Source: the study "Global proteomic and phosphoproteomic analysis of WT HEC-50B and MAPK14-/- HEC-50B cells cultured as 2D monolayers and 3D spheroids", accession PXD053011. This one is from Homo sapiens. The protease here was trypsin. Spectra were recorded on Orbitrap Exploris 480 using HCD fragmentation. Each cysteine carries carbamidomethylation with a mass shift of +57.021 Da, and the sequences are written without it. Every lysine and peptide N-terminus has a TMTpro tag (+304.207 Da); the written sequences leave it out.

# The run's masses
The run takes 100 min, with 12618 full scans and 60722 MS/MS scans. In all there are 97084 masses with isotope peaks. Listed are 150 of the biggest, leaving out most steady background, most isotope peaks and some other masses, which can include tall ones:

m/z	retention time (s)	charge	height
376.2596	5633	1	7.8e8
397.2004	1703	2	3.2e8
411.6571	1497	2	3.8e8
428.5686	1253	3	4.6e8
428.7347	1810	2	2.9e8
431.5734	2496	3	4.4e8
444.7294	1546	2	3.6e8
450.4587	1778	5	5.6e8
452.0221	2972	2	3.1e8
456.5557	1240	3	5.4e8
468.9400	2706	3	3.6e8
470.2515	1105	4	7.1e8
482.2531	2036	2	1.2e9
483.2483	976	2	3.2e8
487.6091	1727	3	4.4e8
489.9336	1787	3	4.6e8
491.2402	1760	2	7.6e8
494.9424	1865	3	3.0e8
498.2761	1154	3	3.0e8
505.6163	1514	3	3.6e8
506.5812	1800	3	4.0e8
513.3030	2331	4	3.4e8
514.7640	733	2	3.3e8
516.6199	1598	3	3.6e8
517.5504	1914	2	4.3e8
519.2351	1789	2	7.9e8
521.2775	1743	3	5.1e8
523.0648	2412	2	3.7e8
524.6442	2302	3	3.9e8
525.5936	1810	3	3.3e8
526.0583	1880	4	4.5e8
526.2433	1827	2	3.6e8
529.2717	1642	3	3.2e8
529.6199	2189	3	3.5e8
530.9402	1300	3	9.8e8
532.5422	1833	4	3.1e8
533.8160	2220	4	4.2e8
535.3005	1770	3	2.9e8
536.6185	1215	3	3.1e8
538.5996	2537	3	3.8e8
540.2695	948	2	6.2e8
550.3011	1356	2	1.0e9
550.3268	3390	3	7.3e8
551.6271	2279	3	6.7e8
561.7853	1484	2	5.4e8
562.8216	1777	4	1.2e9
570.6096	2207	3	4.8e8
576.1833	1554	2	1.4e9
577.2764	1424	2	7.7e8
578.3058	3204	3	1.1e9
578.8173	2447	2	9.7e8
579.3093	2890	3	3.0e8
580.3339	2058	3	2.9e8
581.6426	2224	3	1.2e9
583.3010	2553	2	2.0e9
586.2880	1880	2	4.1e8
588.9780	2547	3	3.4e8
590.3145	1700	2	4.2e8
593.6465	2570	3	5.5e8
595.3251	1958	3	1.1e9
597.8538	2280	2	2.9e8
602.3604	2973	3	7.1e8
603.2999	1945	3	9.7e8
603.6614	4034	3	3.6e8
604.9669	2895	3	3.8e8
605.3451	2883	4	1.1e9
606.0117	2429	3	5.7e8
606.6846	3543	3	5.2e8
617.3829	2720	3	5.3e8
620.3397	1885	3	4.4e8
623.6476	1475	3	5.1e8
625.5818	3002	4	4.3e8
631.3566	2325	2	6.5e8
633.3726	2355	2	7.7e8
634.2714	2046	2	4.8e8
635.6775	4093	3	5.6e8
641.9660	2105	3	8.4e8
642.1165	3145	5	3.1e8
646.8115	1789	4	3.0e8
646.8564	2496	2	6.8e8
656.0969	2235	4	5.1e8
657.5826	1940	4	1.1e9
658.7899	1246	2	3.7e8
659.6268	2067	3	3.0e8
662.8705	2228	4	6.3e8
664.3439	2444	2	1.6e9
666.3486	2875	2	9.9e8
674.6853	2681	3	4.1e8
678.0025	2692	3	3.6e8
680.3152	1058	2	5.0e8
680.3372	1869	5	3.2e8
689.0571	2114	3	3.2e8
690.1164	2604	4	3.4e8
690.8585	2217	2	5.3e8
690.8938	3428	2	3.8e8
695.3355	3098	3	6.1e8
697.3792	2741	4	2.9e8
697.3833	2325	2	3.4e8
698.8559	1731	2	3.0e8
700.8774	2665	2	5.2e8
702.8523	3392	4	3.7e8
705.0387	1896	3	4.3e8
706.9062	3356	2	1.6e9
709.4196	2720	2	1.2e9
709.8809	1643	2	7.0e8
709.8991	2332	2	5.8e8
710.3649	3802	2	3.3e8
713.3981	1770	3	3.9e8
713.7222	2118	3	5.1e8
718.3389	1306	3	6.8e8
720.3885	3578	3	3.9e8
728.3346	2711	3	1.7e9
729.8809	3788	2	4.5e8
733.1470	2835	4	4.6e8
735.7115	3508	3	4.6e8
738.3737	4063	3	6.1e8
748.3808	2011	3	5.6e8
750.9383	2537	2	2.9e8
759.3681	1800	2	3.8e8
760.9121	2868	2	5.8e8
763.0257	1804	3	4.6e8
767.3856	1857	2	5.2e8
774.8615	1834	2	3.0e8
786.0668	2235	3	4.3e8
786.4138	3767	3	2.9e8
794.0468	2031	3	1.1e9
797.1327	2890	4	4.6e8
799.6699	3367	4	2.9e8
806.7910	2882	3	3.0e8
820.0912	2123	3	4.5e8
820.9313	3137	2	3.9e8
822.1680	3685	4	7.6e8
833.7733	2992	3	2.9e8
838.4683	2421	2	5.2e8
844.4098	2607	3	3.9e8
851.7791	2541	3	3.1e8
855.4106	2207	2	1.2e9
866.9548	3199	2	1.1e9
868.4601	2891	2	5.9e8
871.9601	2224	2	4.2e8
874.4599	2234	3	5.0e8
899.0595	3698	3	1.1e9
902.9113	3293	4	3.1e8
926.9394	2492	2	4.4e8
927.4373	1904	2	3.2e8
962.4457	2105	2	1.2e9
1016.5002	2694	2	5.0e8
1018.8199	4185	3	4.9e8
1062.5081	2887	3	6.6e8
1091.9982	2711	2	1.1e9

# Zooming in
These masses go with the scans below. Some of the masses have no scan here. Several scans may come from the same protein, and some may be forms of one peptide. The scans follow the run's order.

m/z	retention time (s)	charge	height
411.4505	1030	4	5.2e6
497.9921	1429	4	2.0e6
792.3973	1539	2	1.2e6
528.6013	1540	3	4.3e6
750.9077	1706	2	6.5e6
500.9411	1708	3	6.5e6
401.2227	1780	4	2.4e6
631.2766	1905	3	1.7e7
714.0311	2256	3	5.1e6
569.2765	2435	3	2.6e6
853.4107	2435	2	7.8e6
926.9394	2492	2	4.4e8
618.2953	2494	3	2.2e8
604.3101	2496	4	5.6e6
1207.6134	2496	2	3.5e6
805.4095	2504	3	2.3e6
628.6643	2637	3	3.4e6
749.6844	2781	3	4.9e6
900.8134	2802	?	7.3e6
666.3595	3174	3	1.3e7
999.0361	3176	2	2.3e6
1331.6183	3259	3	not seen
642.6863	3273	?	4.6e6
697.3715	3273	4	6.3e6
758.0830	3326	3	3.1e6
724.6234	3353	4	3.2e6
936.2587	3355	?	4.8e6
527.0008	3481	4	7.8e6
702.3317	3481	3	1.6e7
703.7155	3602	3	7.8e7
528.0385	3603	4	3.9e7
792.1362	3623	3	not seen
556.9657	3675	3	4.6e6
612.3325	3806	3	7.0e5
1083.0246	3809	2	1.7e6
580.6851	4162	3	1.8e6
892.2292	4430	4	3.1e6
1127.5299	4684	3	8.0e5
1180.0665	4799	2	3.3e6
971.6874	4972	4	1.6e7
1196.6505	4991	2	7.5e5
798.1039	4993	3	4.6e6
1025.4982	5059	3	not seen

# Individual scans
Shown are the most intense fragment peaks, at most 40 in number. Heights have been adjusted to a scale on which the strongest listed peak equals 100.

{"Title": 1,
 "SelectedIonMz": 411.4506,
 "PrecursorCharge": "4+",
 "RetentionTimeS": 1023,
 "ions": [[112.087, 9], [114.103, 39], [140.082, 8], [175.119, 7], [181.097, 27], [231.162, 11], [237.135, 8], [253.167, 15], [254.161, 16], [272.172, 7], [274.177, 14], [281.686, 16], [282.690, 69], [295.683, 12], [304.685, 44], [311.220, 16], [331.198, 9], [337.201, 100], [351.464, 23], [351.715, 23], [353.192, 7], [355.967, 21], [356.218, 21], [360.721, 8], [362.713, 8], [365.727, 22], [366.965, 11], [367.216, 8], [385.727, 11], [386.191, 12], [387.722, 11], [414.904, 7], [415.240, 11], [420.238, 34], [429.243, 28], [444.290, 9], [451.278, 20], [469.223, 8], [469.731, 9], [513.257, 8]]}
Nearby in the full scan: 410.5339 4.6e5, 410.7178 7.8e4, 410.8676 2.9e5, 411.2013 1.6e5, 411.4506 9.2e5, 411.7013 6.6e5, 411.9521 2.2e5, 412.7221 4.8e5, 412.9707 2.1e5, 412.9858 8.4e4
Possible sequences: no confident match

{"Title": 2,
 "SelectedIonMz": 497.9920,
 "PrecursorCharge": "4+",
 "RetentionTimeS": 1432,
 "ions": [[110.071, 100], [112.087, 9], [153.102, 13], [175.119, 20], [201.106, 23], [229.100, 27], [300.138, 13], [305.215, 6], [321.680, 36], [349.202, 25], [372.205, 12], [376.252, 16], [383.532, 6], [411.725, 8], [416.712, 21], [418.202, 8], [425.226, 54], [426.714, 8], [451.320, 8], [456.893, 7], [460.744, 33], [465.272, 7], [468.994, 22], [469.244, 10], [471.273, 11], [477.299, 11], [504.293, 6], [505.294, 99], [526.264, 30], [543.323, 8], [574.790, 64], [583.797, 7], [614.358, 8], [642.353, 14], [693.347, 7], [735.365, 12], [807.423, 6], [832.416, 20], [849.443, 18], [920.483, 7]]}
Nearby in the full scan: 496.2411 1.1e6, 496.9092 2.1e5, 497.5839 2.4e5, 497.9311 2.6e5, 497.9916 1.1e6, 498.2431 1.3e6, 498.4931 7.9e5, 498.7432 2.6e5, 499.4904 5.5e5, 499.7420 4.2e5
Possible sequences:
1. AEHTPMAPGGS(ph)THRR	0.70
2. AEHTPMAPGGST(ph)HRR	0.30
Interpreted peaks, taking the likeliest candidate:
- H immonium, 110.071
- R-NH3 immonium, 112.087
- y1, 175.119
- int PM-CO, 201.106
- int PM, 229.100
- int PMA, 300.138
- intact tag, 305.215
- b3²⁺, 321.680
- b4²⁺, 372.205
- b1, 376.252
- b5-H2O²⁺, 411.725
- y8-H3PO4²⁺, 425.226
- y9-H3PO4²⁺, 460.744
- a2, 477.299
- b2, 505.294
- y10-H3PO4²⁺, 526.264
- y11-H3PO4²⁺, 574.790
- a3, 614.358
- b3, 642.353
- y8-H3PO4, 849.443
- y9-H3PO4, 920.483

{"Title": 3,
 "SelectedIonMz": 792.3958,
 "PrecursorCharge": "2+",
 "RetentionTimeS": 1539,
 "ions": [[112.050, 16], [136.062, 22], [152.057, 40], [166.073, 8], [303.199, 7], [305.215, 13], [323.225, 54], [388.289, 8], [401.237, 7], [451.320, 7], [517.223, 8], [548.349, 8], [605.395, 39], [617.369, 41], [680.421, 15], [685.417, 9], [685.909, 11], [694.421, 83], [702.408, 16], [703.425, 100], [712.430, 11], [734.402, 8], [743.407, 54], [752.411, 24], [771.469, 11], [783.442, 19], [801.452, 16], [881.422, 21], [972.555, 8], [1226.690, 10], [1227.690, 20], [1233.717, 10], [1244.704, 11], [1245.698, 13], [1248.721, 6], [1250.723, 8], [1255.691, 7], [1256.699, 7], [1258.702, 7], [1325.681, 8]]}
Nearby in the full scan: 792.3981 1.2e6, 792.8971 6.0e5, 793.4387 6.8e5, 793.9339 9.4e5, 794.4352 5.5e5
Possible sequences:
1. SRS(ph)PS(ph)PGK	0.98
Interpreted peaks:
- intact tag, 305.215
- y1, 451.320
- b2, 548.349
- y3, 605.395
- b3-H3PO4, 617.369
- p-H3PO4²⁺, 743.407
- y5-H3PO4, 771.469
- b5-H3PO4, 881.422

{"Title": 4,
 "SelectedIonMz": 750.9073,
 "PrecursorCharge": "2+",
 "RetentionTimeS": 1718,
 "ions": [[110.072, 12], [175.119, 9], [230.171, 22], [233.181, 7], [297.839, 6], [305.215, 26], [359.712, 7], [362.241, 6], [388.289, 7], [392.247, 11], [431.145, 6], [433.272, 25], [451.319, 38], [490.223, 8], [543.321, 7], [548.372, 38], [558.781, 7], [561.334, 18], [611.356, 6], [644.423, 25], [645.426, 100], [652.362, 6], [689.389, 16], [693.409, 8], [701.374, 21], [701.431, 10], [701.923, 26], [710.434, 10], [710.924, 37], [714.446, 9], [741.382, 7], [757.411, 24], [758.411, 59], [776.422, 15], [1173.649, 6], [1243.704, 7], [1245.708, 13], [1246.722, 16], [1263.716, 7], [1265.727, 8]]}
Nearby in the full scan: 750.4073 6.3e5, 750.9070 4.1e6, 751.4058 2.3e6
Possible sequences:
1. QQQS(ph)PPK	0.99
Interpreted peaks:
- intact tag, 305.215
- b1, 433.272
- y1, 451.319
- b2-H2O, 543.321
- y2, 548.372
- b2, 561.334
- y3, 645.426
- b3, 689.389
- p-H3PO4²⁺, 701.923
- y4-H3PO4, 714.446
- b4-H3PO4, 758.411

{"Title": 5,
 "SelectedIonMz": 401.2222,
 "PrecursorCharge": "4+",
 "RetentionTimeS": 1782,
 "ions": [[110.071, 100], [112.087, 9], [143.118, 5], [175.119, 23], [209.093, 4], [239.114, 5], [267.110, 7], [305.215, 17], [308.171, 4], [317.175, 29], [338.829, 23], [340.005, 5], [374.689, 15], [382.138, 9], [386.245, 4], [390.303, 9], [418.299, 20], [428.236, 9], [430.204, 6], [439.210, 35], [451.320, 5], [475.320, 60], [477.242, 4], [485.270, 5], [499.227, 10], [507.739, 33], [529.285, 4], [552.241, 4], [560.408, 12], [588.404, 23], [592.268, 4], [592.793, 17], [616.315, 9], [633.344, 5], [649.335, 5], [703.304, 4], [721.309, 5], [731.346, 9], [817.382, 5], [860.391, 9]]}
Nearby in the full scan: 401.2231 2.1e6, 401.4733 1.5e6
Possible sequences:
1. LGIHEDSTNRR	0.99
Interpreted peaks:
- H immonium, 110.071
- R-NH3 immonium, 112.087
- y1, 175.119
- int HE-CO, 239.114
- int HE, 267.110
- intact tag, 305.215
- y5-H2O²⁺, 308.171
- y5²⁺, 317.175
- y8³⁺, 338.829
- y6²⁺, 374.689
- int HED, 382.138
- a1, 390.303
- b1, 418.299
- y3-NH3, 428.236
- y7-H2O²⁺, 430.204
- y7²⁺, 439.210
- b2, 475.320
- b6²⁺, 485.270
- y8-NH3²⁺, 499.227
- y8²⁺, 507.739
- y4-NH3, 529.285
- a3, 560.408
- b3, 588.404
- y10²⁺, 592.793
- y5-NH3, 616.315
- y5, 633.344
- y6-NH3, 731.346
- y7-NH3, 860.391

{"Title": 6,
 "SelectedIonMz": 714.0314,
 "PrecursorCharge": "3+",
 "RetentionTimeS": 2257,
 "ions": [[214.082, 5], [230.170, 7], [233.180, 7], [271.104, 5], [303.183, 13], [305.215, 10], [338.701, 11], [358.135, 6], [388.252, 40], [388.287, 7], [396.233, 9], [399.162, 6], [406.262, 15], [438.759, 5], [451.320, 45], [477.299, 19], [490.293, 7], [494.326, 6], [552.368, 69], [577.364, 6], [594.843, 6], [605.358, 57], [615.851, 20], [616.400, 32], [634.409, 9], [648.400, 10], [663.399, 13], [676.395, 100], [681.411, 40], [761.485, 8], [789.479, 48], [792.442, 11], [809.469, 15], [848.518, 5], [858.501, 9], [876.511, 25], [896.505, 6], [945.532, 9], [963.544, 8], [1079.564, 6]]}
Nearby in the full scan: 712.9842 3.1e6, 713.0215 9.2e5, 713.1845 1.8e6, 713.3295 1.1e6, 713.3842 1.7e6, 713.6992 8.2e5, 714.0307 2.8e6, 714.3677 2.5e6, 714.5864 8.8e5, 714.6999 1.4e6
Possible sequences:
1. TAQALSSGS(ph)GSQETK	0.90
2. TAQALSSGSGS(ph)QETK	0.10
Interpreted peaks, taking the likeliest candidate:
- intact tag, 305.215
- y4-H2O²⁺, 396.233
- b1, 406.262
- y1, 451.320
- b2, 477.299
- y2, 552.368
- a3, 577.364
- b3, 605.358
- a4, 648.400
- y3-H2O, 663.399
- b4, 676.395
- y3, 681.411
- a5, 761.485
- b5, 789.479
- y4-NH3, 792.442
- y4, 809.469
- a6, 848.518
- b6-H2O, 858.501
- b6, 876.511
- y5, 896.505
- b7-H2O, 945.532
- b7, 963.544
- y8-H3PO4, 1079.564

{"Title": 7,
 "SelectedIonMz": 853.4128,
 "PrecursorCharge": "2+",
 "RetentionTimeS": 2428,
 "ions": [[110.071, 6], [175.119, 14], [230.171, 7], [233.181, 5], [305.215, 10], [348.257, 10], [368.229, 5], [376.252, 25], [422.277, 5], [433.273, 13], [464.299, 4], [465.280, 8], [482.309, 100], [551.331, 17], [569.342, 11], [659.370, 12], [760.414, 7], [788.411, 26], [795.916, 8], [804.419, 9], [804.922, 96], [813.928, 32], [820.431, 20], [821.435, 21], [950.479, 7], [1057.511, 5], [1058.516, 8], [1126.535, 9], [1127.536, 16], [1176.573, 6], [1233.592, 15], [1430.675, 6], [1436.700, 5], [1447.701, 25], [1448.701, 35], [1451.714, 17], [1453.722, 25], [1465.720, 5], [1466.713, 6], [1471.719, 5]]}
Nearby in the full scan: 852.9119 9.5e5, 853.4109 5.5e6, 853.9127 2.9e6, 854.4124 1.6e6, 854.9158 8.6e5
Possible sequences:
1. AGPEEPGDS(ph)PPLR	0.99
Interpreted peaks:
- y1, 175.119
- intact tag, 305.215
- a1, 348.257
- y3-NH3, 368.229
- b1, 376.252
- b2, 433.273
- y4-H2O, 464.299
- y4-NH3, 465.280
- y4, 482.309
- y5-H3PO4, 551.331
- b4, 659.370
- a5, 760.414
- b5, 788.411
- p-H3PO4²⁺, 804.419
- y8-H3PO4, 820.431
- y8-H3PO4+i, 821.435
- b8, 1057.511
- b9-H3PO4, 1126.535

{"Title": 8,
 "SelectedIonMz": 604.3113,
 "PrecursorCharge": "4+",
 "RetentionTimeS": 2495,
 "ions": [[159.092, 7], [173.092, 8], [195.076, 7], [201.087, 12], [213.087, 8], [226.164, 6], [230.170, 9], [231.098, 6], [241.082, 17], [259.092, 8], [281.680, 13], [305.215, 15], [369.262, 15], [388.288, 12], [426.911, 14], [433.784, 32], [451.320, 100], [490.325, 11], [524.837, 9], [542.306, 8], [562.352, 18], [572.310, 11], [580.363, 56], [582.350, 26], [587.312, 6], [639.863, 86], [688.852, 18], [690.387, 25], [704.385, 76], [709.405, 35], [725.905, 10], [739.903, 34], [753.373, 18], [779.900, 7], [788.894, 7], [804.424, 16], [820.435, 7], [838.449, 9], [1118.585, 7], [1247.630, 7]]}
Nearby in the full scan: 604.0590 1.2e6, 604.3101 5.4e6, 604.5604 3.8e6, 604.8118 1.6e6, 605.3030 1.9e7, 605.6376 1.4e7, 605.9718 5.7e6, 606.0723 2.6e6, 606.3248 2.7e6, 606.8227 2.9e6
Possible sequences:
1. KEIS(ph)DDEAEEEK	0.99
Interpreted peaks:
- int EA-CO, 173.092
- int EA, 201.087
- y1²⁺, 226.164
- int EE-CO, 231.098
- int EE-H2O, 241.082
- int EE, 259.092
- y2-H2O²⁺, 281.680
- intact tag, 305.215
- b1²⁺, 369.262
- b2²⁺, 433.784
- y1, 451.320
- b3²⁺, 490.325
- b4-H3PO4²⁺, 524.837
- y2-H2O, 562.352
- y2, 580.363
- b5-H3PO4²⁺, 582.350
- b6-H3PO4²⁺, 639.863
- b6²⁺, 688.852
- b7-H3PO4²⁺, 704.385
- y3, 709.405
- b8-H3PO4²⁺, 739.903
- b7²⁺, 753.373
- b8²⁺, 788.894
- b9-H3PO4²⁺, 804.424
- y4-H2O, 820.435
- y4, 838.449

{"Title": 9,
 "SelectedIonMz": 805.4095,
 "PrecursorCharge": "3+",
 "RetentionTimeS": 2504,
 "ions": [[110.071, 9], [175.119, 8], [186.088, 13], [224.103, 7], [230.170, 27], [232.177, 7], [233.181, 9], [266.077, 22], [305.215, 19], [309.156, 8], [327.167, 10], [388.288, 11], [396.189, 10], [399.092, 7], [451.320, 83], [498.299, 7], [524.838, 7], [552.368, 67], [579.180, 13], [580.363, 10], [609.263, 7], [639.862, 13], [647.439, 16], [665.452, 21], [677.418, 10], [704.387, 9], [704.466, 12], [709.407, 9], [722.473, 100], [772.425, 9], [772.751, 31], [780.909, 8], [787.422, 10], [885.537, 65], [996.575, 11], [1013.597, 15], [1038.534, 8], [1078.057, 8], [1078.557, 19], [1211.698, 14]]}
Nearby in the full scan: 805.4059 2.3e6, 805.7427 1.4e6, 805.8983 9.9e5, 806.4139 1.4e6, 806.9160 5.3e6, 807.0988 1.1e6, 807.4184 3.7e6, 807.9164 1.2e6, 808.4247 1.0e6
The same neutral mass as scan 8, at another charge and at about the same time. The peaks in common include scan 8's y1, y2 and y3.
Possible sequences:
1. KEIS(ph)DDEAEEEK	0.99
Interpreted peaks:
- intact tag, 305.215
- y1, 451.320
- b4-H3PO4²⁺, 524.838
- y2, 580.363
- b6-H3PO4²⁺, 639.862
- b7-H3PO4²⁺, 704.387
- y3, 709.407
- p-H3PO4³⁺, 772.751
- y6, 1038.534

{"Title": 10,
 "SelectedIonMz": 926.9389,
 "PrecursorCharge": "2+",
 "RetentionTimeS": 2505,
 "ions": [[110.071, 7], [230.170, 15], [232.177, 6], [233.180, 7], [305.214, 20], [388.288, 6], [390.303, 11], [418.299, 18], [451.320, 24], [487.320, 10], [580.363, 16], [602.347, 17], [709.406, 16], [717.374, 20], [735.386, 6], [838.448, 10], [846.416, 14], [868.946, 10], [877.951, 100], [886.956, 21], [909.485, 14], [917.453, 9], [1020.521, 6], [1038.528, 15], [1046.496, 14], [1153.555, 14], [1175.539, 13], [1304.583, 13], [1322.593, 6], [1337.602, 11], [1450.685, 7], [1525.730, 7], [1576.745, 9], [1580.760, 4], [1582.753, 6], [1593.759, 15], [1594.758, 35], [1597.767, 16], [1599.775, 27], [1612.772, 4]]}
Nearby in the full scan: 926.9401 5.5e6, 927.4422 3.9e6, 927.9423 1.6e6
Relative to scan 9, the neutral mass is about 561.34 Da lighter. Recurring here: that scan's y1, y2, y3 and y6.
Possible sequences:
1. IS(ph)DDEAEEEK	0.99
Interpreted peaks:
- intact tag, 305.214
- a1, 390.303
- b1, 418.299
- y1, 451.320
- b2-H3PO4, 487.320
- y2, 580.363
- b3-H3PO4, 602.347
- y3, 709.406
- b4-H3PO4, 717.374
- y4, 838.448
- b5-H3PO4, 846.416
- p-H3PO4²⁺, 877.951
- y5, 909.485
- b6-H3PO4, 917.453
- y6-H2O, 1020.521
- y6, 1038.528
- b7-H3PO4, 1046.496
- y7, 1153.555
- b8-H3PO4, 1175.539
- b9-H3PO4, 1304.583
- y9-H3PO4, 1337.602

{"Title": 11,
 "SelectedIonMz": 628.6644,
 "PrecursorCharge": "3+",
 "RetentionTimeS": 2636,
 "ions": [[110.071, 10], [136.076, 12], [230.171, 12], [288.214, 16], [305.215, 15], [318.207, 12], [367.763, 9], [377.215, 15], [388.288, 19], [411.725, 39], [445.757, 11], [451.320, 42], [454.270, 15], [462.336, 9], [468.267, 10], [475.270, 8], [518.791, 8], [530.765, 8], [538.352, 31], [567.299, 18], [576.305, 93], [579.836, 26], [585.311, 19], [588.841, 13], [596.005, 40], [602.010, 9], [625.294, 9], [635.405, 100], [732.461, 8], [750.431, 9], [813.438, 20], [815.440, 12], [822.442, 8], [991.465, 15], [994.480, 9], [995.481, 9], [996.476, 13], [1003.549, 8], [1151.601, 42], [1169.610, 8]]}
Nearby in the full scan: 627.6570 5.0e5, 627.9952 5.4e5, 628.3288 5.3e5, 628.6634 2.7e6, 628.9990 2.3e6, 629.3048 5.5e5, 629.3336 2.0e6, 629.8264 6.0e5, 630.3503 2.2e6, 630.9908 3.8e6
Possible sequences:
1. RYES(ph)LTDPSK	0.30
2. something else	0.70
Interpreted peaks:
- Y immonium, 136.076
- intact tag, 305.215
- y3²⁺, 318.207
- b3²⁺, 377.215
- b4-H3PO4²⁺, 411.725
- y1, 451.320
- b5-H3PO4²⁺, 468.267
- b6-H3PO4²⁺, 518.791
- y2, 538.352
- b7-H3PO4²⁺, 576.305
- p-H3PO4³⁺, 596.005
- b7²⁺, 625.294
- y3, 635.405
- y4, 750.431
- b4-H3PO4, 822.442
- b7-H3PO4, 1151.601

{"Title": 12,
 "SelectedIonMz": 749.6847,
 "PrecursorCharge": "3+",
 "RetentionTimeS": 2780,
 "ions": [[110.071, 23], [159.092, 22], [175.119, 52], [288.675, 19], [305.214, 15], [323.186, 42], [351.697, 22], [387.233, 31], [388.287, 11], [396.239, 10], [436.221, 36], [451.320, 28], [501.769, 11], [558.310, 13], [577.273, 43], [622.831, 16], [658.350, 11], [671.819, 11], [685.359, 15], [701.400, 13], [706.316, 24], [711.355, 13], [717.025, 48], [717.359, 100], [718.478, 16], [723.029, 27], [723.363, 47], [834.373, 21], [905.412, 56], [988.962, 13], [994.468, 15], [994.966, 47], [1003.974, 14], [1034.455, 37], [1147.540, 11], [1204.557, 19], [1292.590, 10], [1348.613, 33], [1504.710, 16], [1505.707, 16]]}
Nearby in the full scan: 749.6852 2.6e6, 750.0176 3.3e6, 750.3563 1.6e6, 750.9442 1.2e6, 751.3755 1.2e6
Possible sequences:
1. RDS(ph)GVGSGLEAQESWER	0.99
Interpreted peaks:
- W immonium, 159.092
- y1, 175.119
- b2²⁺, 288.675
- intact tag, 305.214
- b3-H3PO4²⁺, 323.186
- b4-H3PO4²⁺, 351.697
- b8-H3PO4²⁺, 501.769
- b9-H3PO4²⁺, 558.310
- y4, 577.273
- b10-H3PO4²⁺, 622.831
- b11-H3PO4²⁺, 658.350
- b10²⁺, 671.819
- y5, 706.316
- p-H3PO4³⁺, 717.025
- p-H3PO4³⁺+i, 717.359
- y6, 834.373
- y7, 905.412
- y8, 1034.455
- y9, 1147.540
- y10, 1204.557
- y12, 1348.613
- y14, 1504.710
- y14+i, 1505.707

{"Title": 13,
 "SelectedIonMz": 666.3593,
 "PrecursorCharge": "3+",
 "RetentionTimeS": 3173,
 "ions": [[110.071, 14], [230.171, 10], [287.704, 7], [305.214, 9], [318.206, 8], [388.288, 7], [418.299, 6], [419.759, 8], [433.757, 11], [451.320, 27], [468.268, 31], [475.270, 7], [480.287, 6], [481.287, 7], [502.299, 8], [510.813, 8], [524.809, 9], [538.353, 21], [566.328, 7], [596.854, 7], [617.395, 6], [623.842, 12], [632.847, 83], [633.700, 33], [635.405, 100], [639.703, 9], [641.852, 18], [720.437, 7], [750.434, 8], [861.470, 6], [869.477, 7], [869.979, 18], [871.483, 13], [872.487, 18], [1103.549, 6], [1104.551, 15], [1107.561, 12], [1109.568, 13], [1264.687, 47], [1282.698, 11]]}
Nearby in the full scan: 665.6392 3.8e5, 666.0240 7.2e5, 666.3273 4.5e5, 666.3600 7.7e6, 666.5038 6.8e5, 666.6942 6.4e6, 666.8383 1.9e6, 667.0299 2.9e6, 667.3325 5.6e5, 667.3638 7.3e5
Possible sequences:
1. IRYES(ph)LTDPSK	0.99
Interpreted peaks:
- b2²⁺, 287.704
- intact tag, 305.214
- y3²⁺, 318.206
- b1, 418.299
- b4²⁺, 433.757
- y1, 451.320
- b5-H3PO4²⁺, 468.268
- b6-H3PO4²⁺, 524.809
- y2, 538.353
- y3-H2O, 617.395
- b8-H3PO4²⁺, 632.847
- p-H3PO4³⁺, 633.700
- y3, 635.405
- b3-NH3, 720.437
- y4, 750.434
- b8-H3PO4, 1264.687

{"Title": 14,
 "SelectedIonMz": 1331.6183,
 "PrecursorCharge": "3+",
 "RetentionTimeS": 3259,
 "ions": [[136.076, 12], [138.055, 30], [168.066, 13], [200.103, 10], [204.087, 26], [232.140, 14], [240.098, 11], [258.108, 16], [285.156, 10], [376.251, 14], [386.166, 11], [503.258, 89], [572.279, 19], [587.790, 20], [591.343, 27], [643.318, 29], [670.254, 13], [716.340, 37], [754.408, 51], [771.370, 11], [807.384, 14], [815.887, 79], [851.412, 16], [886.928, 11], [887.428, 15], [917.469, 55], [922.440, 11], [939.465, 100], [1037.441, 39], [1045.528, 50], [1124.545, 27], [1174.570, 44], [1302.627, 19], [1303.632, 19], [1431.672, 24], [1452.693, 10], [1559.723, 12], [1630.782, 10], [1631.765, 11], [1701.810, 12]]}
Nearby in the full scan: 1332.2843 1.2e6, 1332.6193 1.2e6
Possible sequences:
1. ASQYYQEQEQAAAAAAAASTQAQQGQPAQAS(ph)PSSGR	0.98
Interpreted peaks:
- Y immonium, 136.076
- int QA, 200.103
- y2, 232.140
- int QE-H2O, 240.098
- int QE, 258.108
- int AAAA, 285.156
- b1, 376.251
- int QEQ, 386.166
- y5, 503.258
- y6-H3PO4, 572.279
- b3, 591.343
- y7-H3PO4, 643.318
- y6, 670.254
- b4, 754.408
- y8-H3PO4, 771.370
- b5, 917.469
- y10-H3PO4, 939.465
- y10, 1037.441
- b6, 1045.528
- y12-H3PO4, 1124.545
- b7, 1174.570
- b8, 1302.627
- b8+i, 1303.632
- b9, 1431.672
- b10, 1559.723
- b12, 1701.810

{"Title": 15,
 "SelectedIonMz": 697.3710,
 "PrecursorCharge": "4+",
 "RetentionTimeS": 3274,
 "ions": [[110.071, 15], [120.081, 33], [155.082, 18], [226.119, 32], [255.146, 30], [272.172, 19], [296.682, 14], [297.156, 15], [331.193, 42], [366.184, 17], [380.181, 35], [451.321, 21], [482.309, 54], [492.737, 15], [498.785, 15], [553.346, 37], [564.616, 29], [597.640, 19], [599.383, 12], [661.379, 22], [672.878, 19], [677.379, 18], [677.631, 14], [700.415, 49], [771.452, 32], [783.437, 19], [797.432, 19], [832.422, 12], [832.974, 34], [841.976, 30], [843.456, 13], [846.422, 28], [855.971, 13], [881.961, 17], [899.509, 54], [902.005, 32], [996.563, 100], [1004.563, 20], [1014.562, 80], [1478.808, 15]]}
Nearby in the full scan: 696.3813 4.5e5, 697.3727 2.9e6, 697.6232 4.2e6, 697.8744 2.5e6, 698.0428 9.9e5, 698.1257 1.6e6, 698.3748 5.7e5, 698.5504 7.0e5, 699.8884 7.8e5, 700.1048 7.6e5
Possible sequences:
1. MRS(ph)PQPARPGSAAVPGAAFAPIPR	0.99
Interpreted peaks:
- F immonium, 120.081
- int PG, 155.082
- int PQ, 226.119
- y2-NH3, 255.146
- y2, 272.172
- b2²⁺, 296.682
- int QPA, 297.156
- b3-H3PO4²⁺, 331.193
- b3²⁺, 380.181
- y4, 482.309
- b5²⁺, 492.737
- y10²⁺, 498.785
- y5, 553.346
- b13³⁺, 564.616
- b14³⁺, 597.640
- b3-H3PO4, 661.379
- p-H3PO4⁴⁺, 672.878
- y6, 700.415
- y7, 771.452
- b13-H3PO4²⁺, 797.432
- b13²⁺, 846.422
- y9, 899.509
- y19²⁺, 902.005
- y10, 996.563
- y21²⁺, 1014.562
- y16, 1478.808

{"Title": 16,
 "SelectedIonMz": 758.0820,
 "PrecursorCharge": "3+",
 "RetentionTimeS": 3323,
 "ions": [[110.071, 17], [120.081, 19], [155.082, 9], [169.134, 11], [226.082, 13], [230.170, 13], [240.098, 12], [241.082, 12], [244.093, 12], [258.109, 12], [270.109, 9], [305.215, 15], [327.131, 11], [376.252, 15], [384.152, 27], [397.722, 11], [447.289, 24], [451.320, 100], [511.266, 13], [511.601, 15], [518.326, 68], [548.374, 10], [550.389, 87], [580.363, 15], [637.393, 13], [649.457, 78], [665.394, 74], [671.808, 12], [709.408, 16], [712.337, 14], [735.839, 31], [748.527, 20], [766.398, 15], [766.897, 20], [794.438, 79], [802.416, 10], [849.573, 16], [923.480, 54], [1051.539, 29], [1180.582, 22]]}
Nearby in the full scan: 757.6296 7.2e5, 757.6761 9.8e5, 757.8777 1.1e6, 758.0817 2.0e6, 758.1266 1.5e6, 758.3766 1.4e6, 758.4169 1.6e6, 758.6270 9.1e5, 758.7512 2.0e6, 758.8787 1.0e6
Possible sequences:
1. AAAFEEQENETVVVK	0.99
Interpreted peaks:
- F immonium, 120.081
- int EN-H2O, 226.082
- int EQ-H2O, 240.098
- int EN, 244.093
- int EQ, 258.109
- intact tag, 305.215
- b1, 376.252
- b2, 447.289
- y1, 451.320
- b3, 518.326
- y2, 550.389
- y3, 649.457
- b4, 665.394
- y4, 748.527
- b5, 794.438
- y5, 849.573
- b6, 923.480
- b7, 1051.539
- b8, 1180.582

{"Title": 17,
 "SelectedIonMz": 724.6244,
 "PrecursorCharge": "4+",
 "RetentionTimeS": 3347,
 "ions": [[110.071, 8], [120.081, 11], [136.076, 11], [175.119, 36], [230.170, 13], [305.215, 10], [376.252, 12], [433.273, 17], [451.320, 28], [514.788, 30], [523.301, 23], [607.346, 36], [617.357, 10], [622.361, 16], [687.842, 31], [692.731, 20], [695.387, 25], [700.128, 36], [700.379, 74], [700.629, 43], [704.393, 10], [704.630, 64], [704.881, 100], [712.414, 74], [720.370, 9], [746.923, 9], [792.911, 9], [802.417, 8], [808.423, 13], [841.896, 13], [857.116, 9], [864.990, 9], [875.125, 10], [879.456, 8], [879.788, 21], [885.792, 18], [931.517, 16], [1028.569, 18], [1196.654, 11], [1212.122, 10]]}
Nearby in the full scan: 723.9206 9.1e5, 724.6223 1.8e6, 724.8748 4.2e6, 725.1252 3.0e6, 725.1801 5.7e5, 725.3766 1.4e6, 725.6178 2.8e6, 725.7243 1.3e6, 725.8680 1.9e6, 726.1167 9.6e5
Possible sequences:
1. AGPSSCTSPRS(ph)PLPAPPRPFLYR	0.85
2. something else	0.15
Interpreted peaks:
- F immonium, 120.081
- Y immonium, 136.076
- y1, 175.119
- intact tag, 305.215
- b1, 376.252
- b2, 433.273
- y8-NH3²⁺, 514.788
- y8²⁺, 523.301
- y10²⁺, 607.346
- b4, 617.357
- b11-H3PO4²⁺, 687.842
- y5, 695.387
- p-H3PO4⁴⁺, 700.128
- p-H3PO4⁴⁺+i, 700.379
- p-H3PO4⁴⁺+2i, 700.629
- b5, 704.393
- y12²⁺, 712.414
- p-NH3⁴⁺, 720.370
- y13-H3PO4²⁺, 746.923
- b13-H3PO4²⁺, 792.911
- b13²⁺, 841.896
- y7-NH3, 931.517
- y8-NH3, 1028.569
- y10-NH3, 1196.654

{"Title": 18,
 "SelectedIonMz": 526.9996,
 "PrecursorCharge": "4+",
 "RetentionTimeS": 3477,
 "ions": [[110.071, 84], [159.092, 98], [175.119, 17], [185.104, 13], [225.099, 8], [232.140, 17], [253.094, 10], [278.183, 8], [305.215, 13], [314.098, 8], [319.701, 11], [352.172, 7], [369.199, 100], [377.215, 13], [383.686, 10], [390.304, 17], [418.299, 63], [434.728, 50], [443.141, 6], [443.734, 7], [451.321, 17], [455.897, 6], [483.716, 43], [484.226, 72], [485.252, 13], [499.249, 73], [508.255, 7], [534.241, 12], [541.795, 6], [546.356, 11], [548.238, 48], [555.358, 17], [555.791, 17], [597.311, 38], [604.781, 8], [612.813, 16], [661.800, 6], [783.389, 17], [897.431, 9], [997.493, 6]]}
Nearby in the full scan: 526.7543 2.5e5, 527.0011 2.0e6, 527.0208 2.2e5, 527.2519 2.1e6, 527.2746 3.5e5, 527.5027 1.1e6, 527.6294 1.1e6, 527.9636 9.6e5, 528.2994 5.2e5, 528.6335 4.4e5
Possible sequences:
1. LHT(ph)DDELNWLDHGR	0.99
Interpreted peaks:
- H immonium, 110.071
- W immonium, 159.092
- y1, 175.119
- y3²⁺, 185.104
- int DH-CO, 225.099
- y2, 232.140
- int DH, 253.094
- b2²⁺, 278.183
- intact tag, 305.215
- b3-H3PO4²⁺, 319.701
- y3-NH3, 352.172
- y3, 369.199
- b4-H3PO4²⁺, 377.215
- y6-NH3²⁺, 383.686
- a1, 390.304
- b1, 418.299
- b5-H3PO4²⁺, 434.728
- b5²⁺, 483.716
- y4, 484.226
- b6-H3PO4²⁺, 499.249
- b6²⁺, 548.238
- b2, 555.358
- b7-H3PO4²⁺, 555.791
- y5, 597.311
- b7²⁺, 604.781
- b8-H3PO4²⁺, 612.813
- b8²⁺, 661.800
- y6, 783.389
- y7, 897.431
- b6-H3PO4, 997.493

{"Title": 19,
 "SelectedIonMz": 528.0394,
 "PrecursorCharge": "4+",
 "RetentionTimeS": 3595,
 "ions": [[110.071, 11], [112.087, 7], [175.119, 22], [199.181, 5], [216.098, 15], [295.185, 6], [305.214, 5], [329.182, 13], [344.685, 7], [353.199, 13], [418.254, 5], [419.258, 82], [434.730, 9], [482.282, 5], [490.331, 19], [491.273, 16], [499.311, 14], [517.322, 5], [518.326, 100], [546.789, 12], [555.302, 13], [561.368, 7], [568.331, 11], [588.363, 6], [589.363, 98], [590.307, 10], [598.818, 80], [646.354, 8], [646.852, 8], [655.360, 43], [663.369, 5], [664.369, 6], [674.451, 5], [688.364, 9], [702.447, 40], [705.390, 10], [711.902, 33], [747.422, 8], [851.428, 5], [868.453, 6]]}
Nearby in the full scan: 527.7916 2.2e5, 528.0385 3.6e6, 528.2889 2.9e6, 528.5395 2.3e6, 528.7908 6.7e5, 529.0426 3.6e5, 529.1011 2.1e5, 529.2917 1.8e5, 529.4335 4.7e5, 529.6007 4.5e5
Possible sequences:
1. NVALLSQLYHS(ph)PARR	0.99
Interpreted peaks:
- H immonium, 110.071
- R-NH3 immonium, 112.087
- y1, 175.119
- int SQ, 216.098
- intact tag, 305.214
- int LSQ, 329.182
- y6-H3PO4²⁺, 353.199
- b1, 419.258
- y7-H3PO4²⁺, 434.730
- y4-NH3, 482.282
- a2, 490.331
- y8-H3PO4²⁺, 491.273
- y4, 499.311
- b2, 518.326
- y9-H3PO4²⁺, 555.302
- a3, 561.368
- y5-H3PO4, 568.331
- b3, 589.363
- y10-H3PO4²⁺, 598.818
- y11-H3PO4²⁺, 655.360
- a4, 674.451
- b4, 702.447
- y6-H3PO4, 705.390
- y12-H3PO4²⁺, 711.902
- y13-H3PO4²⁺, 747.422
- y7-H3PO4, 868.453

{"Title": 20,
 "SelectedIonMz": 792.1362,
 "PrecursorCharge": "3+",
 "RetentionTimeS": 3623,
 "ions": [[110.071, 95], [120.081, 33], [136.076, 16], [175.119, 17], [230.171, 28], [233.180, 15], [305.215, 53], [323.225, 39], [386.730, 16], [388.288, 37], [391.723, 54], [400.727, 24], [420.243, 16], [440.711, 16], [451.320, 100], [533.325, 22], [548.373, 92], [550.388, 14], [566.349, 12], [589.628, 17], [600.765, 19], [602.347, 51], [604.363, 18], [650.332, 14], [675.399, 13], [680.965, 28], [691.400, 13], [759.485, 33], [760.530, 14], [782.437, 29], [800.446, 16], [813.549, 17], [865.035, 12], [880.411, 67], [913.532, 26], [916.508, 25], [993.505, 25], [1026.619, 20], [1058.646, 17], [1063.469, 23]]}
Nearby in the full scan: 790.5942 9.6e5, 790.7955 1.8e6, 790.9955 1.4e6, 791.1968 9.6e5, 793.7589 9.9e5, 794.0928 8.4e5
Possible sequences:
1. GLEATAS(ph)PGLLKPK	0.55
2. GLEAT(ph)ASPGLLKPK	0.35
Interpreted peaks, taking the likeliest candidate:
- intact tag, 305.215
- y1, 451.320
- y2, 548.373
- b3, 604.363
- b4, 675.399
- y7²⁺, 680.965
- int PGLLK, 813.549
- b12-H3PO4²⁺, 865.035
- b7-H3PO4, 916.508

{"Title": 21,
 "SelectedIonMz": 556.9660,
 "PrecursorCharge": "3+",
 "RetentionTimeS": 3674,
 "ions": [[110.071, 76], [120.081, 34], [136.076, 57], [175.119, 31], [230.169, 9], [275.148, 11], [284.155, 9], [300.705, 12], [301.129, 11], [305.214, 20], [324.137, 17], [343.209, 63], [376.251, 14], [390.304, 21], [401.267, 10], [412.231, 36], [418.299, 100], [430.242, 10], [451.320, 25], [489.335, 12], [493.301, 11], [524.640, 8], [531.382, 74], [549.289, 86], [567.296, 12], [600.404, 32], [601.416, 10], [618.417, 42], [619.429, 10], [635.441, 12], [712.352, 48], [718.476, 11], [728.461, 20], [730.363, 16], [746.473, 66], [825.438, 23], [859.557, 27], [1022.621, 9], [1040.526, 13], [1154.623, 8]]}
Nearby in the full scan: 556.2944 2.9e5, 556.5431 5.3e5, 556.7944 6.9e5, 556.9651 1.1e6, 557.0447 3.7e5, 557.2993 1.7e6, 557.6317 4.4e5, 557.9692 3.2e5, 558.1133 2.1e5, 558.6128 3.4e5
Possible sequences:
1. LLSQLYHS(ph)PAR	0.99
Interpreted peaks:
- H immonium, 110.071
- Y immonium, 136.076
- y1, 175.119
- y5-H3PO4²⁺, 275.148
- int YH, 301.129
- intact tag, 305.214
- y5²⁺, 324.137
- y3, 343.209
- a1, 390.304
- y4-H3PO4, 412.231
- b1, 418.299
- b2, 531.382
- y5-H3PO4, 549.289
- b3-H2O, 600.404
- b3, 618.417
- y6-H3PO4, 712.352
- a4, 718.476
- b4-H2O, 728.461
- b4, 746.473
- y7-H3PO4, 825.438
- b5, 859.557
- b6, 1022.621
- y9-H3PO4, 1040.526

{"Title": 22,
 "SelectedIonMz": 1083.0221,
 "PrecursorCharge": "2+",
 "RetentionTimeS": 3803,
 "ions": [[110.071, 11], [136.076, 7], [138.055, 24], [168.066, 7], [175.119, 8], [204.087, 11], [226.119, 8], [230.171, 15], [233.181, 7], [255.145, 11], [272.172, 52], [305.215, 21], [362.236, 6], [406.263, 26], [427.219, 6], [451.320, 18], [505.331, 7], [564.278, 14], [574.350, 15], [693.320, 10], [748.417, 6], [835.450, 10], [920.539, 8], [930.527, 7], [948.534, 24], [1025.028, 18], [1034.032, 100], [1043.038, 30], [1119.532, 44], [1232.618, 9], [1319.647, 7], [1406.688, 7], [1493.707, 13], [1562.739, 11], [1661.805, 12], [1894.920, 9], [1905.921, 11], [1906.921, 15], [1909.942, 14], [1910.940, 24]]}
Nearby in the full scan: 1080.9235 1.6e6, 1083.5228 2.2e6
Possible sequences:
1. TVS(ph)SSSLPSLEEYEPR	0.98
Interpreted peaks:
- Y immonium, 136.076
- y1, 175.119
- y2-NH3, 255.145
- y2, 272.172
- intact tag, 305.215
- b1, 406.263
- int PSLE, 427.219
- b2, 505.331
- y4, 564.278
- b3-H3PO4, 574.350
- y5, 693.320
- b5-H3PO4, 748.417
- b6-H3PO4, 835.450
- b7-H3PO4, 948.534
- p-H3PO4²⁺, 1034.032
- y9, 1119.532
- y10, 1232.618
- y11, 1319.647
- y12, 1406.688
- y13, 1493.707
- y14-H3PO4, 1562.739
- y15-H3PO4, 1661.805

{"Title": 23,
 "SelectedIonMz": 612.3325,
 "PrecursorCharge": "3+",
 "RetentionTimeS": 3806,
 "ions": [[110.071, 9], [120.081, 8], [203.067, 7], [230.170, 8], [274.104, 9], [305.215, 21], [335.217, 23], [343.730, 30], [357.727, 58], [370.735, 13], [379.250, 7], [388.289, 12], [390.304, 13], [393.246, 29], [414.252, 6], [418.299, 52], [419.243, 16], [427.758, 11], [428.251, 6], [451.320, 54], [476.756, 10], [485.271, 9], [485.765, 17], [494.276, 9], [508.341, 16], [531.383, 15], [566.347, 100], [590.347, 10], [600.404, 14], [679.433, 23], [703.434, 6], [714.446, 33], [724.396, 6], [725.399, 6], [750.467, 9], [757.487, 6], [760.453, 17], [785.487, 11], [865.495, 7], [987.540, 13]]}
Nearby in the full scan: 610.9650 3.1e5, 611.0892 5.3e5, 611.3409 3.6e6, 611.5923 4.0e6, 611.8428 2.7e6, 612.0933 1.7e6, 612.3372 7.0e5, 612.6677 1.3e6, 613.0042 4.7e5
Possible sequences:
1. LIS(ph)NASDALDK	0.99
Interpreted peaks:
- int SD, 203.067
- int ASD, 274.104
- intact tag, 305.215
- a1, 390.304
- b1, 418.299
- y1, 451.320
- b2, 531.383
- y2, 566.347
- b3-H3PO4, 600.404
- y3, 679.433
- b4-H3PO4, 714.446
- y4, 750.467
- b5-H3PO4, 785.487
- y5, 865.495
- b7-H3PO4, 987.540

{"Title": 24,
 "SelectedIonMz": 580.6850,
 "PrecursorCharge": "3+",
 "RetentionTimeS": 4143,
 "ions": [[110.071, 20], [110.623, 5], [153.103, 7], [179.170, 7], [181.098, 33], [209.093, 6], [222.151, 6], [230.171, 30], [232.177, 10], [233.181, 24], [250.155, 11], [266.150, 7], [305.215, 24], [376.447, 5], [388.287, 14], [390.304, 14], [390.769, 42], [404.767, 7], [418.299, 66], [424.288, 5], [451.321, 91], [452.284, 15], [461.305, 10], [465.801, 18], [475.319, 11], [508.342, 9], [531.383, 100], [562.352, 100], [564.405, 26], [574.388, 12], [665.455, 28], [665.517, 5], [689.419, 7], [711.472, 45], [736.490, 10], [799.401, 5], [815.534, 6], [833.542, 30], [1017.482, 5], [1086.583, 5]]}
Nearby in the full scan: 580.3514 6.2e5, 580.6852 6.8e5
Possible sequences:
1. ILPT(ph)PPATLK with an M+1 precursor	0.99
Interpreted peaks:
- int PPA, 266.150
- intact tag, 305.215
- a1, 390.304
- b1, 418.299
- y1, 451.321
- y6²⁺, 465.801
- b2, 531.383
- y2, 564.405
- y3, 665.455
- b4-H3PO4, 711.472
- y4, 736.490
- y5-H2O, 815.534
- y5, 833.542

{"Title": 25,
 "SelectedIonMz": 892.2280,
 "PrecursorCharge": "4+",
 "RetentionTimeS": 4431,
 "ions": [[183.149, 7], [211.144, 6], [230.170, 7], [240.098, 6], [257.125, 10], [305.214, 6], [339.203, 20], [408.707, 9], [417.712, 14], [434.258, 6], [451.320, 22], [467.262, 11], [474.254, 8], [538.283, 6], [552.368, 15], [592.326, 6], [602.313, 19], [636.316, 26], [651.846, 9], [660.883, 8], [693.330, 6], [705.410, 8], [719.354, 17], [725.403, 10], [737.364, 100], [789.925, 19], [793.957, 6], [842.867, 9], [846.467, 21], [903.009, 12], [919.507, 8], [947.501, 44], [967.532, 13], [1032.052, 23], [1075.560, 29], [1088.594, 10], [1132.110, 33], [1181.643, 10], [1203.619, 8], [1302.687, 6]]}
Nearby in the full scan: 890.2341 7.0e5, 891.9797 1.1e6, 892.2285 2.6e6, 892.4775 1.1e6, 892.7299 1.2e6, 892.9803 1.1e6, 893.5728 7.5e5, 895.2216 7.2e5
Possible sequences:
1. ESDTPLQQVSIEEILEEQRVEQQTK with an M+1 precursor	0.99
Interpreted peaks:
- int PL-CO, 183.149
- int PL, 211.144
- int QQ, 257.125
- intact tag, 305.214
- int PLQ, 339.203
- b1, 434.258
- y1, 451.320
- int PLQQ, 467.262
- y2, 552.368
- b3, 636.316
- y8²⁺, 660.883
- b4-H2O, 719.354
- y9²⁺, 725.403
- b4, 737.364
- y10²⁺, 789.925
- y11²⁺, 846.467
- y12²⁺, 903.009
- a6, 919.507
- b6, 947.501
- y13²⁺, 967.532
- y14²⁺, 1032.052
- b7, 1075.560
- y15²⁺, 1088.594
- y16²⁺, 1132.110
- y17²⁺, 1181.643
- b8, 1203.619
- b9, 1302.687

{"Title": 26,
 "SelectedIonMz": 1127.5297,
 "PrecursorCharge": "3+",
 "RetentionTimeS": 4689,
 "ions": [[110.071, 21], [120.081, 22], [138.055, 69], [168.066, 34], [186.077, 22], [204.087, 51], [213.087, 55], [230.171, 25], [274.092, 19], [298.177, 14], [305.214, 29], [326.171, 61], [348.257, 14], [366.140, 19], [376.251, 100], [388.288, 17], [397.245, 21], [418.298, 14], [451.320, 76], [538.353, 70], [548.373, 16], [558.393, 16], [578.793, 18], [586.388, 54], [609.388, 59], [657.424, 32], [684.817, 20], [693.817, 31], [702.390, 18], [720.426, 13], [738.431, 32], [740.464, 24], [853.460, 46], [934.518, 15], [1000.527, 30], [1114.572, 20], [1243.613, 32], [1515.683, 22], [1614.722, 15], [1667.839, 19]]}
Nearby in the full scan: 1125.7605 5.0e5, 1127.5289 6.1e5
Possible sequences:
1. APLAT(ph)GEDDDDEVPDLVENFDEASK with an M+1 precursor	0.99
Interpreted peaks:
- F immonium, 120.081
- int PD, 213.087
- intact tag, 305.214
- int EVP, 326.171
- a1, 348.257
- int LAT(ph), 366.140
- b1, 376.251
- y1, 451.320
- y2, 538.353
- a3, 558.393
- b3, 586.388
- y3, 609.388
- b4, 657.424
- y4-H2O, 720.426
- y4, 738.431
- b5-H3PO4, 740.464
- y5, 853.460
- y6, 1000.527
- y7, 1114.572
- y8, 1243.613
- b12-H3PO4, 1515.683
- y12, 1667.839

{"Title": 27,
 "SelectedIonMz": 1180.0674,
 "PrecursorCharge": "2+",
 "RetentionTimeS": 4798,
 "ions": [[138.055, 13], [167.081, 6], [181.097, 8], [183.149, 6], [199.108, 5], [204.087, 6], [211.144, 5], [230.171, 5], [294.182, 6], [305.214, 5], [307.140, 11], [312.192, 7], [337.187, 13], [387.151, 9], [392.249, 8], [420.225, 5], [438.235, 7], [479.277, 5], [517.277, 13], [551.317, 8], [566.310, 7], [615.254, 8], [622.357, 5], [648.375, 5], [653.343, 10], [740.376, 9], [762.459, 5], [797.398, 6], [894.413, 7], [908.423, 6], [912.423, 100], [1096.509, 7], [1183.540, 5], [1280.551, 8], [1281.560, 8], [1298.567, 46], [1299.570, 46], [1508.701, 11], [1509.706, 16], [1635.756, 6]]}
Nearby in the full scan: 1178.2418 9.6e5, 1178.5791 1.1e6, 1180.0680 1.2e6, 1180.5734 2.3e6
Possible sequences:
1. SSSSSGDPSSDPLGS(ph)PTLLAL	0.95
2. SSSSSGDPSSDPLGSPT(ph)LLAL	0.05
Interpreted peaks, taking the likeliest candidate:
- int PT-H2O, 181.097
- int PL-CO, 183.149
- int PT, 199.108
- int PL, 211.144
- int PTL-H2O, 294.182
- intact tag, 305.214
- int PTL, 312.192
- int DPSS, 387.151
- b1, 392.249
- b2, 479.277
- b3, 566.310
- b4, 653.343
- b5, 740.376
- b6, 797.398
- b7-H2O, 894.413
- b7, 912.423
- b9, 1096.509
- b10, 1183.540
- b11-H2O, 1280.551
- b11-H2O+i, 1281.560
- b11, 1298.567
- b11+i, 1299.570
- b13, 1508.701
- b13+i, 1509.706

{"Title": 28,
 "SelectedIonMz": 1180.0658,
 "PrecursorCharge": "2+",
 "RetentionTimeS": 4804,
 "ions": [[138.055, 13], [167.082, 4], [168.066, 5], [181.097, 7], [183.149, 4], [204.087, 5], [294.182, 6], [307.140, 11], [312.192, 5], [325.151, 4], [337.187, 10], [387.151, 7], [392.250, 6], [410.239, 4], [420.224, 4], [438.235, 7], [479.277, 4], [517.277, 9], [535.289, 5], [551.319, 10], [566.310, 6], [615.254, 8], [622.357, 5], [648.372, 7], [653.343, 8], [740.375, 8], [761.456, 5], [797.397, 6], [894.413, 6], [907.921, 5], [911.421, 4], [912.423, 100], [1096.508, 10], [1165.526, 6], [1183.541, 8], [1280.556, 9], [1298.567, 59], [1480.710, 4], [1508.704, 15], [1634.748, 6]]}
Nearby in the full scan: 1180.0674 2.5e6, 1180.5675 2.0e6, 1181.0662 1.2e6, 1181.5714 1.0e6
The same precursor as scan 27 and at about the same time. Recurring here: that scan's b4, b5, b6, b7, b9, b10, b11 and b13.
Possible sequences:
1. SSSSSGDPSSDPLGS(ph)PTLLAL	0.95
Interpreted peaks:
- int PTL-H2O, 294.182
- int PTL, 312.192
- int DPSS, 387.151
- b1, 392.250
- b2, 479.277
- b3, 566.310
- b4, 653.343
- b5, 740.375
- b6, 797.397
- b7-H2O, 894.413
- b7, 912.423
- b9, 1096.508
- b10-H2O, 1165.526
- b10, 1183.541
- b11-H2O, 1280.556
- b11, 1298.567
- a13, 1480.710
- b13, 1508.704
- b15-H3PO4, 1634.748

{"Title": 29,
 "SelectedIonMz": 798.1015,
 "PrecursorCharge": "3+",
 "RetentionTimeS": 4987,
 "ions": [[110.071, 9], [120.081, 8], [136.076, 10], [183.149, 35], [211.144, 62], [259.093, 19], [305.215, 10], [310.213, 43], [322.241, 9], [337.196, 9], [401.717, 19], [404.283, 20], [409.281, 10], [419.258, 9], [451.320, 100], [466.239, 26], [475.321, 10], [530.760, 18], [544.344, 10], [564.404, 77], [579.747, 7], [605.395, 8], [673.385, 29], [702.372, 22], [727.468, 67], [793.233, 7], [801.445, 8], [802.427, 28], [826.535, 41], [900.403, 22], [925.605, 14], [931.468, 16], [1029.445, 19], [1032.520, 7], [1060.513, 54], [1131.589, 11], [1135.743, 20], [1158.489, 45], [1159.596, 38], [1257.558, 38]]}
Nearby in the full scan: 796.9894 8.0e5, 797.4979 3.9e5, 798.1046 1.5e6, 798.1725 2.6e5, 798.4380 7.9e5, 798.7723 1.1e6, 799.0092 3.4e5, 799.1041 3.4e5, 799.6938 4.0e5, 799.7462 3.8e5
Possible sequences:
1. VAS(ph)EEEEVPLVVYLK	0.99
Interpreted peaks:
- Y immonium, 136.076
- int PL-CO, 183.149
- int PL, 211.144
- int EE, 259.093
- intact tag, 305.215
- int VPL, 310.213
- b1, 404.283
- int VPLV, 409.281
- y1, 451.320
- b2, 475.321
- b3-H3PO4, 544.344
- y2, 564.404
- b4-H3PO4, 673.385
- y3, 727.468
- b5-H3PO4, 802.427
- y4, 826.535
- b5, 900.403
- y5, 925.605
- b6-H3PO4, 931.468
- b6, 1029.445
- b7-H3PO4, 1060.513
- y7, 1135.743
- b7, 1158.489
- b8, 1257.558

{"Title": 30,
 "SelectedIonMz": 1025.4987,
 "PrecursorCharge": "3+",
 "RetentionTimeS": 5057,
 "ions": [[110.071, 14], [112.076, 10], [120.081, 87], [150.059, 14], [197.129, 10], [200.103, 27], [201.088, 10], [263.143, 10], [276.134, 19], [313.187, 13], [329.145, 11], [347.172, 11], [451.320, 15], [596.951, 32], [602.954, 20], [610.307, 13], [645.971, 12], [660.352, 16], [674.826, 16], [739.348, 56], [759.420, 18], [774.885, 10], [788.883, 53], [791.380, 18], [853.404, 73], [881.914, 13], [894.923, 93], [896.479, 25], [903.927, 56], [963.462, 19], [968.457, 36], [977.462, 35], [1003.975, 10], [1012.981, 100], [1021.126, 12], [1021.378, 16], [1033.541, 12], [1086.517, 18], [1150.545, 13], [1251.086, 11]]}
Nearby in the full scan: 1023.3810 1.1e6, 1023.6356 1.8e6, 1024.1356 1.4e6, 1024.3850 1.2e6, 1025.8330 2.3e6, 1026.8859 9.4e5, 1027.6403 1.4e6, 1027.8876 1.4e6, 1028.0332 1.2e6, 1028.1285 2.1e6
Possible sequences:
1. PEEVHHGEEEVETFAFQAEIAQLM	0.99
Interpreted peaks:
- H immonium, 110.071
- F immonium, 120.081
- y1, 150.059
- int QA, 200.103
- int AE, 201.088
- y2, 263.143
- int FQ, 276.134
- int IAQ, 313.187
- int QAE, 329.145
- int AFQ, 347.172
- b8²⁺, 610.307
- b3, 660.352
- b9²⁺, 674.826
- b10²⁺, 739.348
- b4, 759.420
- b11²⁺, 788.883
- b12²⁺, 853.404
- b13-H2O²⁺, 894.923
- b5, 896.479
- b13²⁺, 903.927
- b14-H2O²⁺, 968.457
- b14²⁺, 977.462
- b15-H2O²⁺, 1003.975
- b15²⁺, 1012.981
- b6, 1033.541
- b16²⁺, 1086.517
- b17²⁺, 1150.545

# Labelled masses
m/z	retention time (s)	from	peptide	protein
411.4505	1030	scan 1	no label	-
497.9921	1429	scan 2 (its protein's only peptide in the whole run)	AEHTPMAPGGS(ph)THRR (site uncertain)	GIT1 (rests on one peptide)
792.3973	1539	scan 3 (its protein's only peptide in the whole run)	SRS(ph)PS(ph)PGK	INPP5J (rests on one peptide)
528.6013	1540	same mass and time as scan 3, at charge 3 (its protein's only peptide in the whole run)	SRS(ph)PS(ph)PGK	INPP5J (rests on one peptide)
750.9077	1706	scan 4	QQQS(ph)PPK	HELZ
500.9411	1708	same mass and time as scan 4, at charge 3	QQQS(ph)PPK	HELZ
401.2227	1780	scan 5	LGIHEDSTNRR	HSP90AB1
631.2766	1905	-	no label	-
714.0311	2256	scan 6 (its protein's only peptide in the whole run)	TAQALSSGS(ph)GSQETK (site uncertain)	OXSR1 (rests on one peptide)
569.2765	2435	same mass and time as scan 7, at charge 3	AGPEEPGDS(ph)PPLR	SCAP
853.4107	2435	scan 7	AGPEEPGDS(ph)PPLR	SCAP
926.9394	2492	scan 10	IS(ph)DDEAEEEK	HSP90AB1 (or a close relative)
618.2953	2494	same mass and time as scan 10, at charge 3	IS(ph)DDEAEEEK	HSP90AB1 (or a close relative)
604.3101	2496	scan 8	KEIS(ph)DDEAEEEK	HSP90AB1 (or a close relative)
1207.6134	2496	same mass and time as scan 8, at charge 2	KEIS(ph)DDEAEEEK	HSP90AB1 (or a close relative)
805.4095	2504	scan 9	KEIS(ph)DDEAEEEK	HSP90AB1 (or a close relative)
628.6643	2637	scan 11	RYES(ph)LTDPSK (only a guess)	HSP90AB1 (or a close relative), if the peptide is right
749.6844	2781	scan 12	RDS(ph)GVGSGLEAQESWER	SCAP
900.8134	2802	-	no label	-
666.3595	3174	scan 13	IRYES(ph)LTDPSK	HSP90AB1 (or a close relative)
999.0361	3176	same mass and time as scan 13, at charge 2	IRYES(ph)LTDPSK	HSP90AB1 (or a close relative)
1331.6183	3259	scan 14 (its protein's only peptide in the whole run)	ASQYYQEQEQAAAAAAAASTQAQQGQPAQAS(ph)PSSGR	MINDY2 (rests on one peptide)
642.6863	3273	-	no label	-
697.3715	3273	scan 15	MRS(ph)PQPARPGSAAVPGAAFAPIPR	SYNPO
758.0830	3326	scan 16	AAAFEEQENETVVVK	TLN1
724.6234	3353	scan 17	AGPSSCTSPRS(ph)PLPAPPRPFLYR	SYNPO
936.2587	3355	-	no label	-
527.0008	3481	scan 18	LHT(ph)DDELNWLDHGR	TLN1
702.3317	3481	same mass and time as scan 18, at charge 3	LHT(ph)DDELNWLDHGR	TLN1
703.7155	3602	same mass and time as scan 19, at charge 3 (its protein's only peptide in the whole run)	NVALLSQLYHS(ph)PARR	ELAVL1 (rests on one peptide)
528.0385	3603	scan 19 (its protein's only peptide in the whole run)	NVALLSQLYHS(ph)PARR	ELAVL1 (rests on one peptide)
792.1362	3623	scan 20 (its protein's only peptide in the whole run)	GLEATAS(ph)PGLLKPK (site uncertain)	SALL2 (rests on one peptide)
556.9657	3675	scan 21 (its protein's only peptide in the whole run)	LLSQLYHS(ph)PAR	ELAVL1 (rests on one peptide)
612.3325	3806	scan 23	LIS(ph)NASDALDK	HSP90AB1 (or a close relative)
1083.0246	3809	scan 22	TVS(ph)SSSLPSLEEYEPR	HELZ
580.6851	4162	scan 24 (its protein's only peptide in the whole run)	ILPT(ph)PPATLK with an M+1 precursor	PPIP5K2 (rests on one peptide)
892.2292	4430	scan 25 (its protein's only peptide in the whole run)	ESDTPLQQVSIEEILEEQRVEQQTK with an M+1 precursor	LSM1 (rests on one peptide)
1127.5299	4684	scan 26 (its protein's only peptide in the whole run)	APLAT(ph)GEDDDDEVPDLVENFDEASK with an M+1 precursor	BTF3 (rests on one peptide)
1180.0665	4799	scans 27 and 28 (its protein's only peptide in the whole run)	SSSSSGDPSSDPLGS(ph)PTLLAL	FOSL1 (rests on one peptide)
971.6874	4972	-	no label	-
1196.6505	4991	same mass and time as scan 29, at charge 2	VAS(ph)EEEEVPLVVYLK	SYNPO (or a close relative)
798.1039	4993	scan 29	VAS(ph)EEEEVPLVVYLK	SYNPO (or a close relative)
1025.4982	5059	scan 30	PEEVHHGEEEVETFAFQAEIAQLM	HSP90AB1

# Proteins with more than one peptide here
- Scans 4 and 22: 2 peptides of Probable helicase with zinc finger domain (HELZ, P42694). These scans cover residues 1123-1129 and 1736-1751 of its 1942 residues.
- Scans 5, 8, 9, 10, 13, 23 and 30: 6 peptides of Heat shock protein HSP 90-beta (HSP90AB1, P08238). These scans cover residues 2-25, 43-64, 223-234 and 439-449 of its 724 residues. 4 of the peptides could also come from a close relative. Scan 11 may belong here too.
- Scans 7 and 12: 2 peptides of Sterol regulatory element-binding protein cleavage-activating protein (SCAP, Q12770). These scans cover residues 820-836 and 843-855 of its 1279 residues.
- Scans 15, 17 and 29: 3 peptides of Isoform 2 of Synaptopodin (SYNPO, Q8N3V7-2). These scans cover residues 17-31, 802-825 and 830-852 of its 903 residues. 1 of the peptides could also come from a close relative.
- Scans 16 and 18: 2 peptides of Talin-1 (TLN1, Q9Y490). These scans cover residues 165-178 and 2477-2491 of its 2541 residues.
- Scans 19 and 21: 2 peptides of ELAV-like protein 1 (ELAVL1, Q15717). These scans cover residues 192-206 of its 326 residues.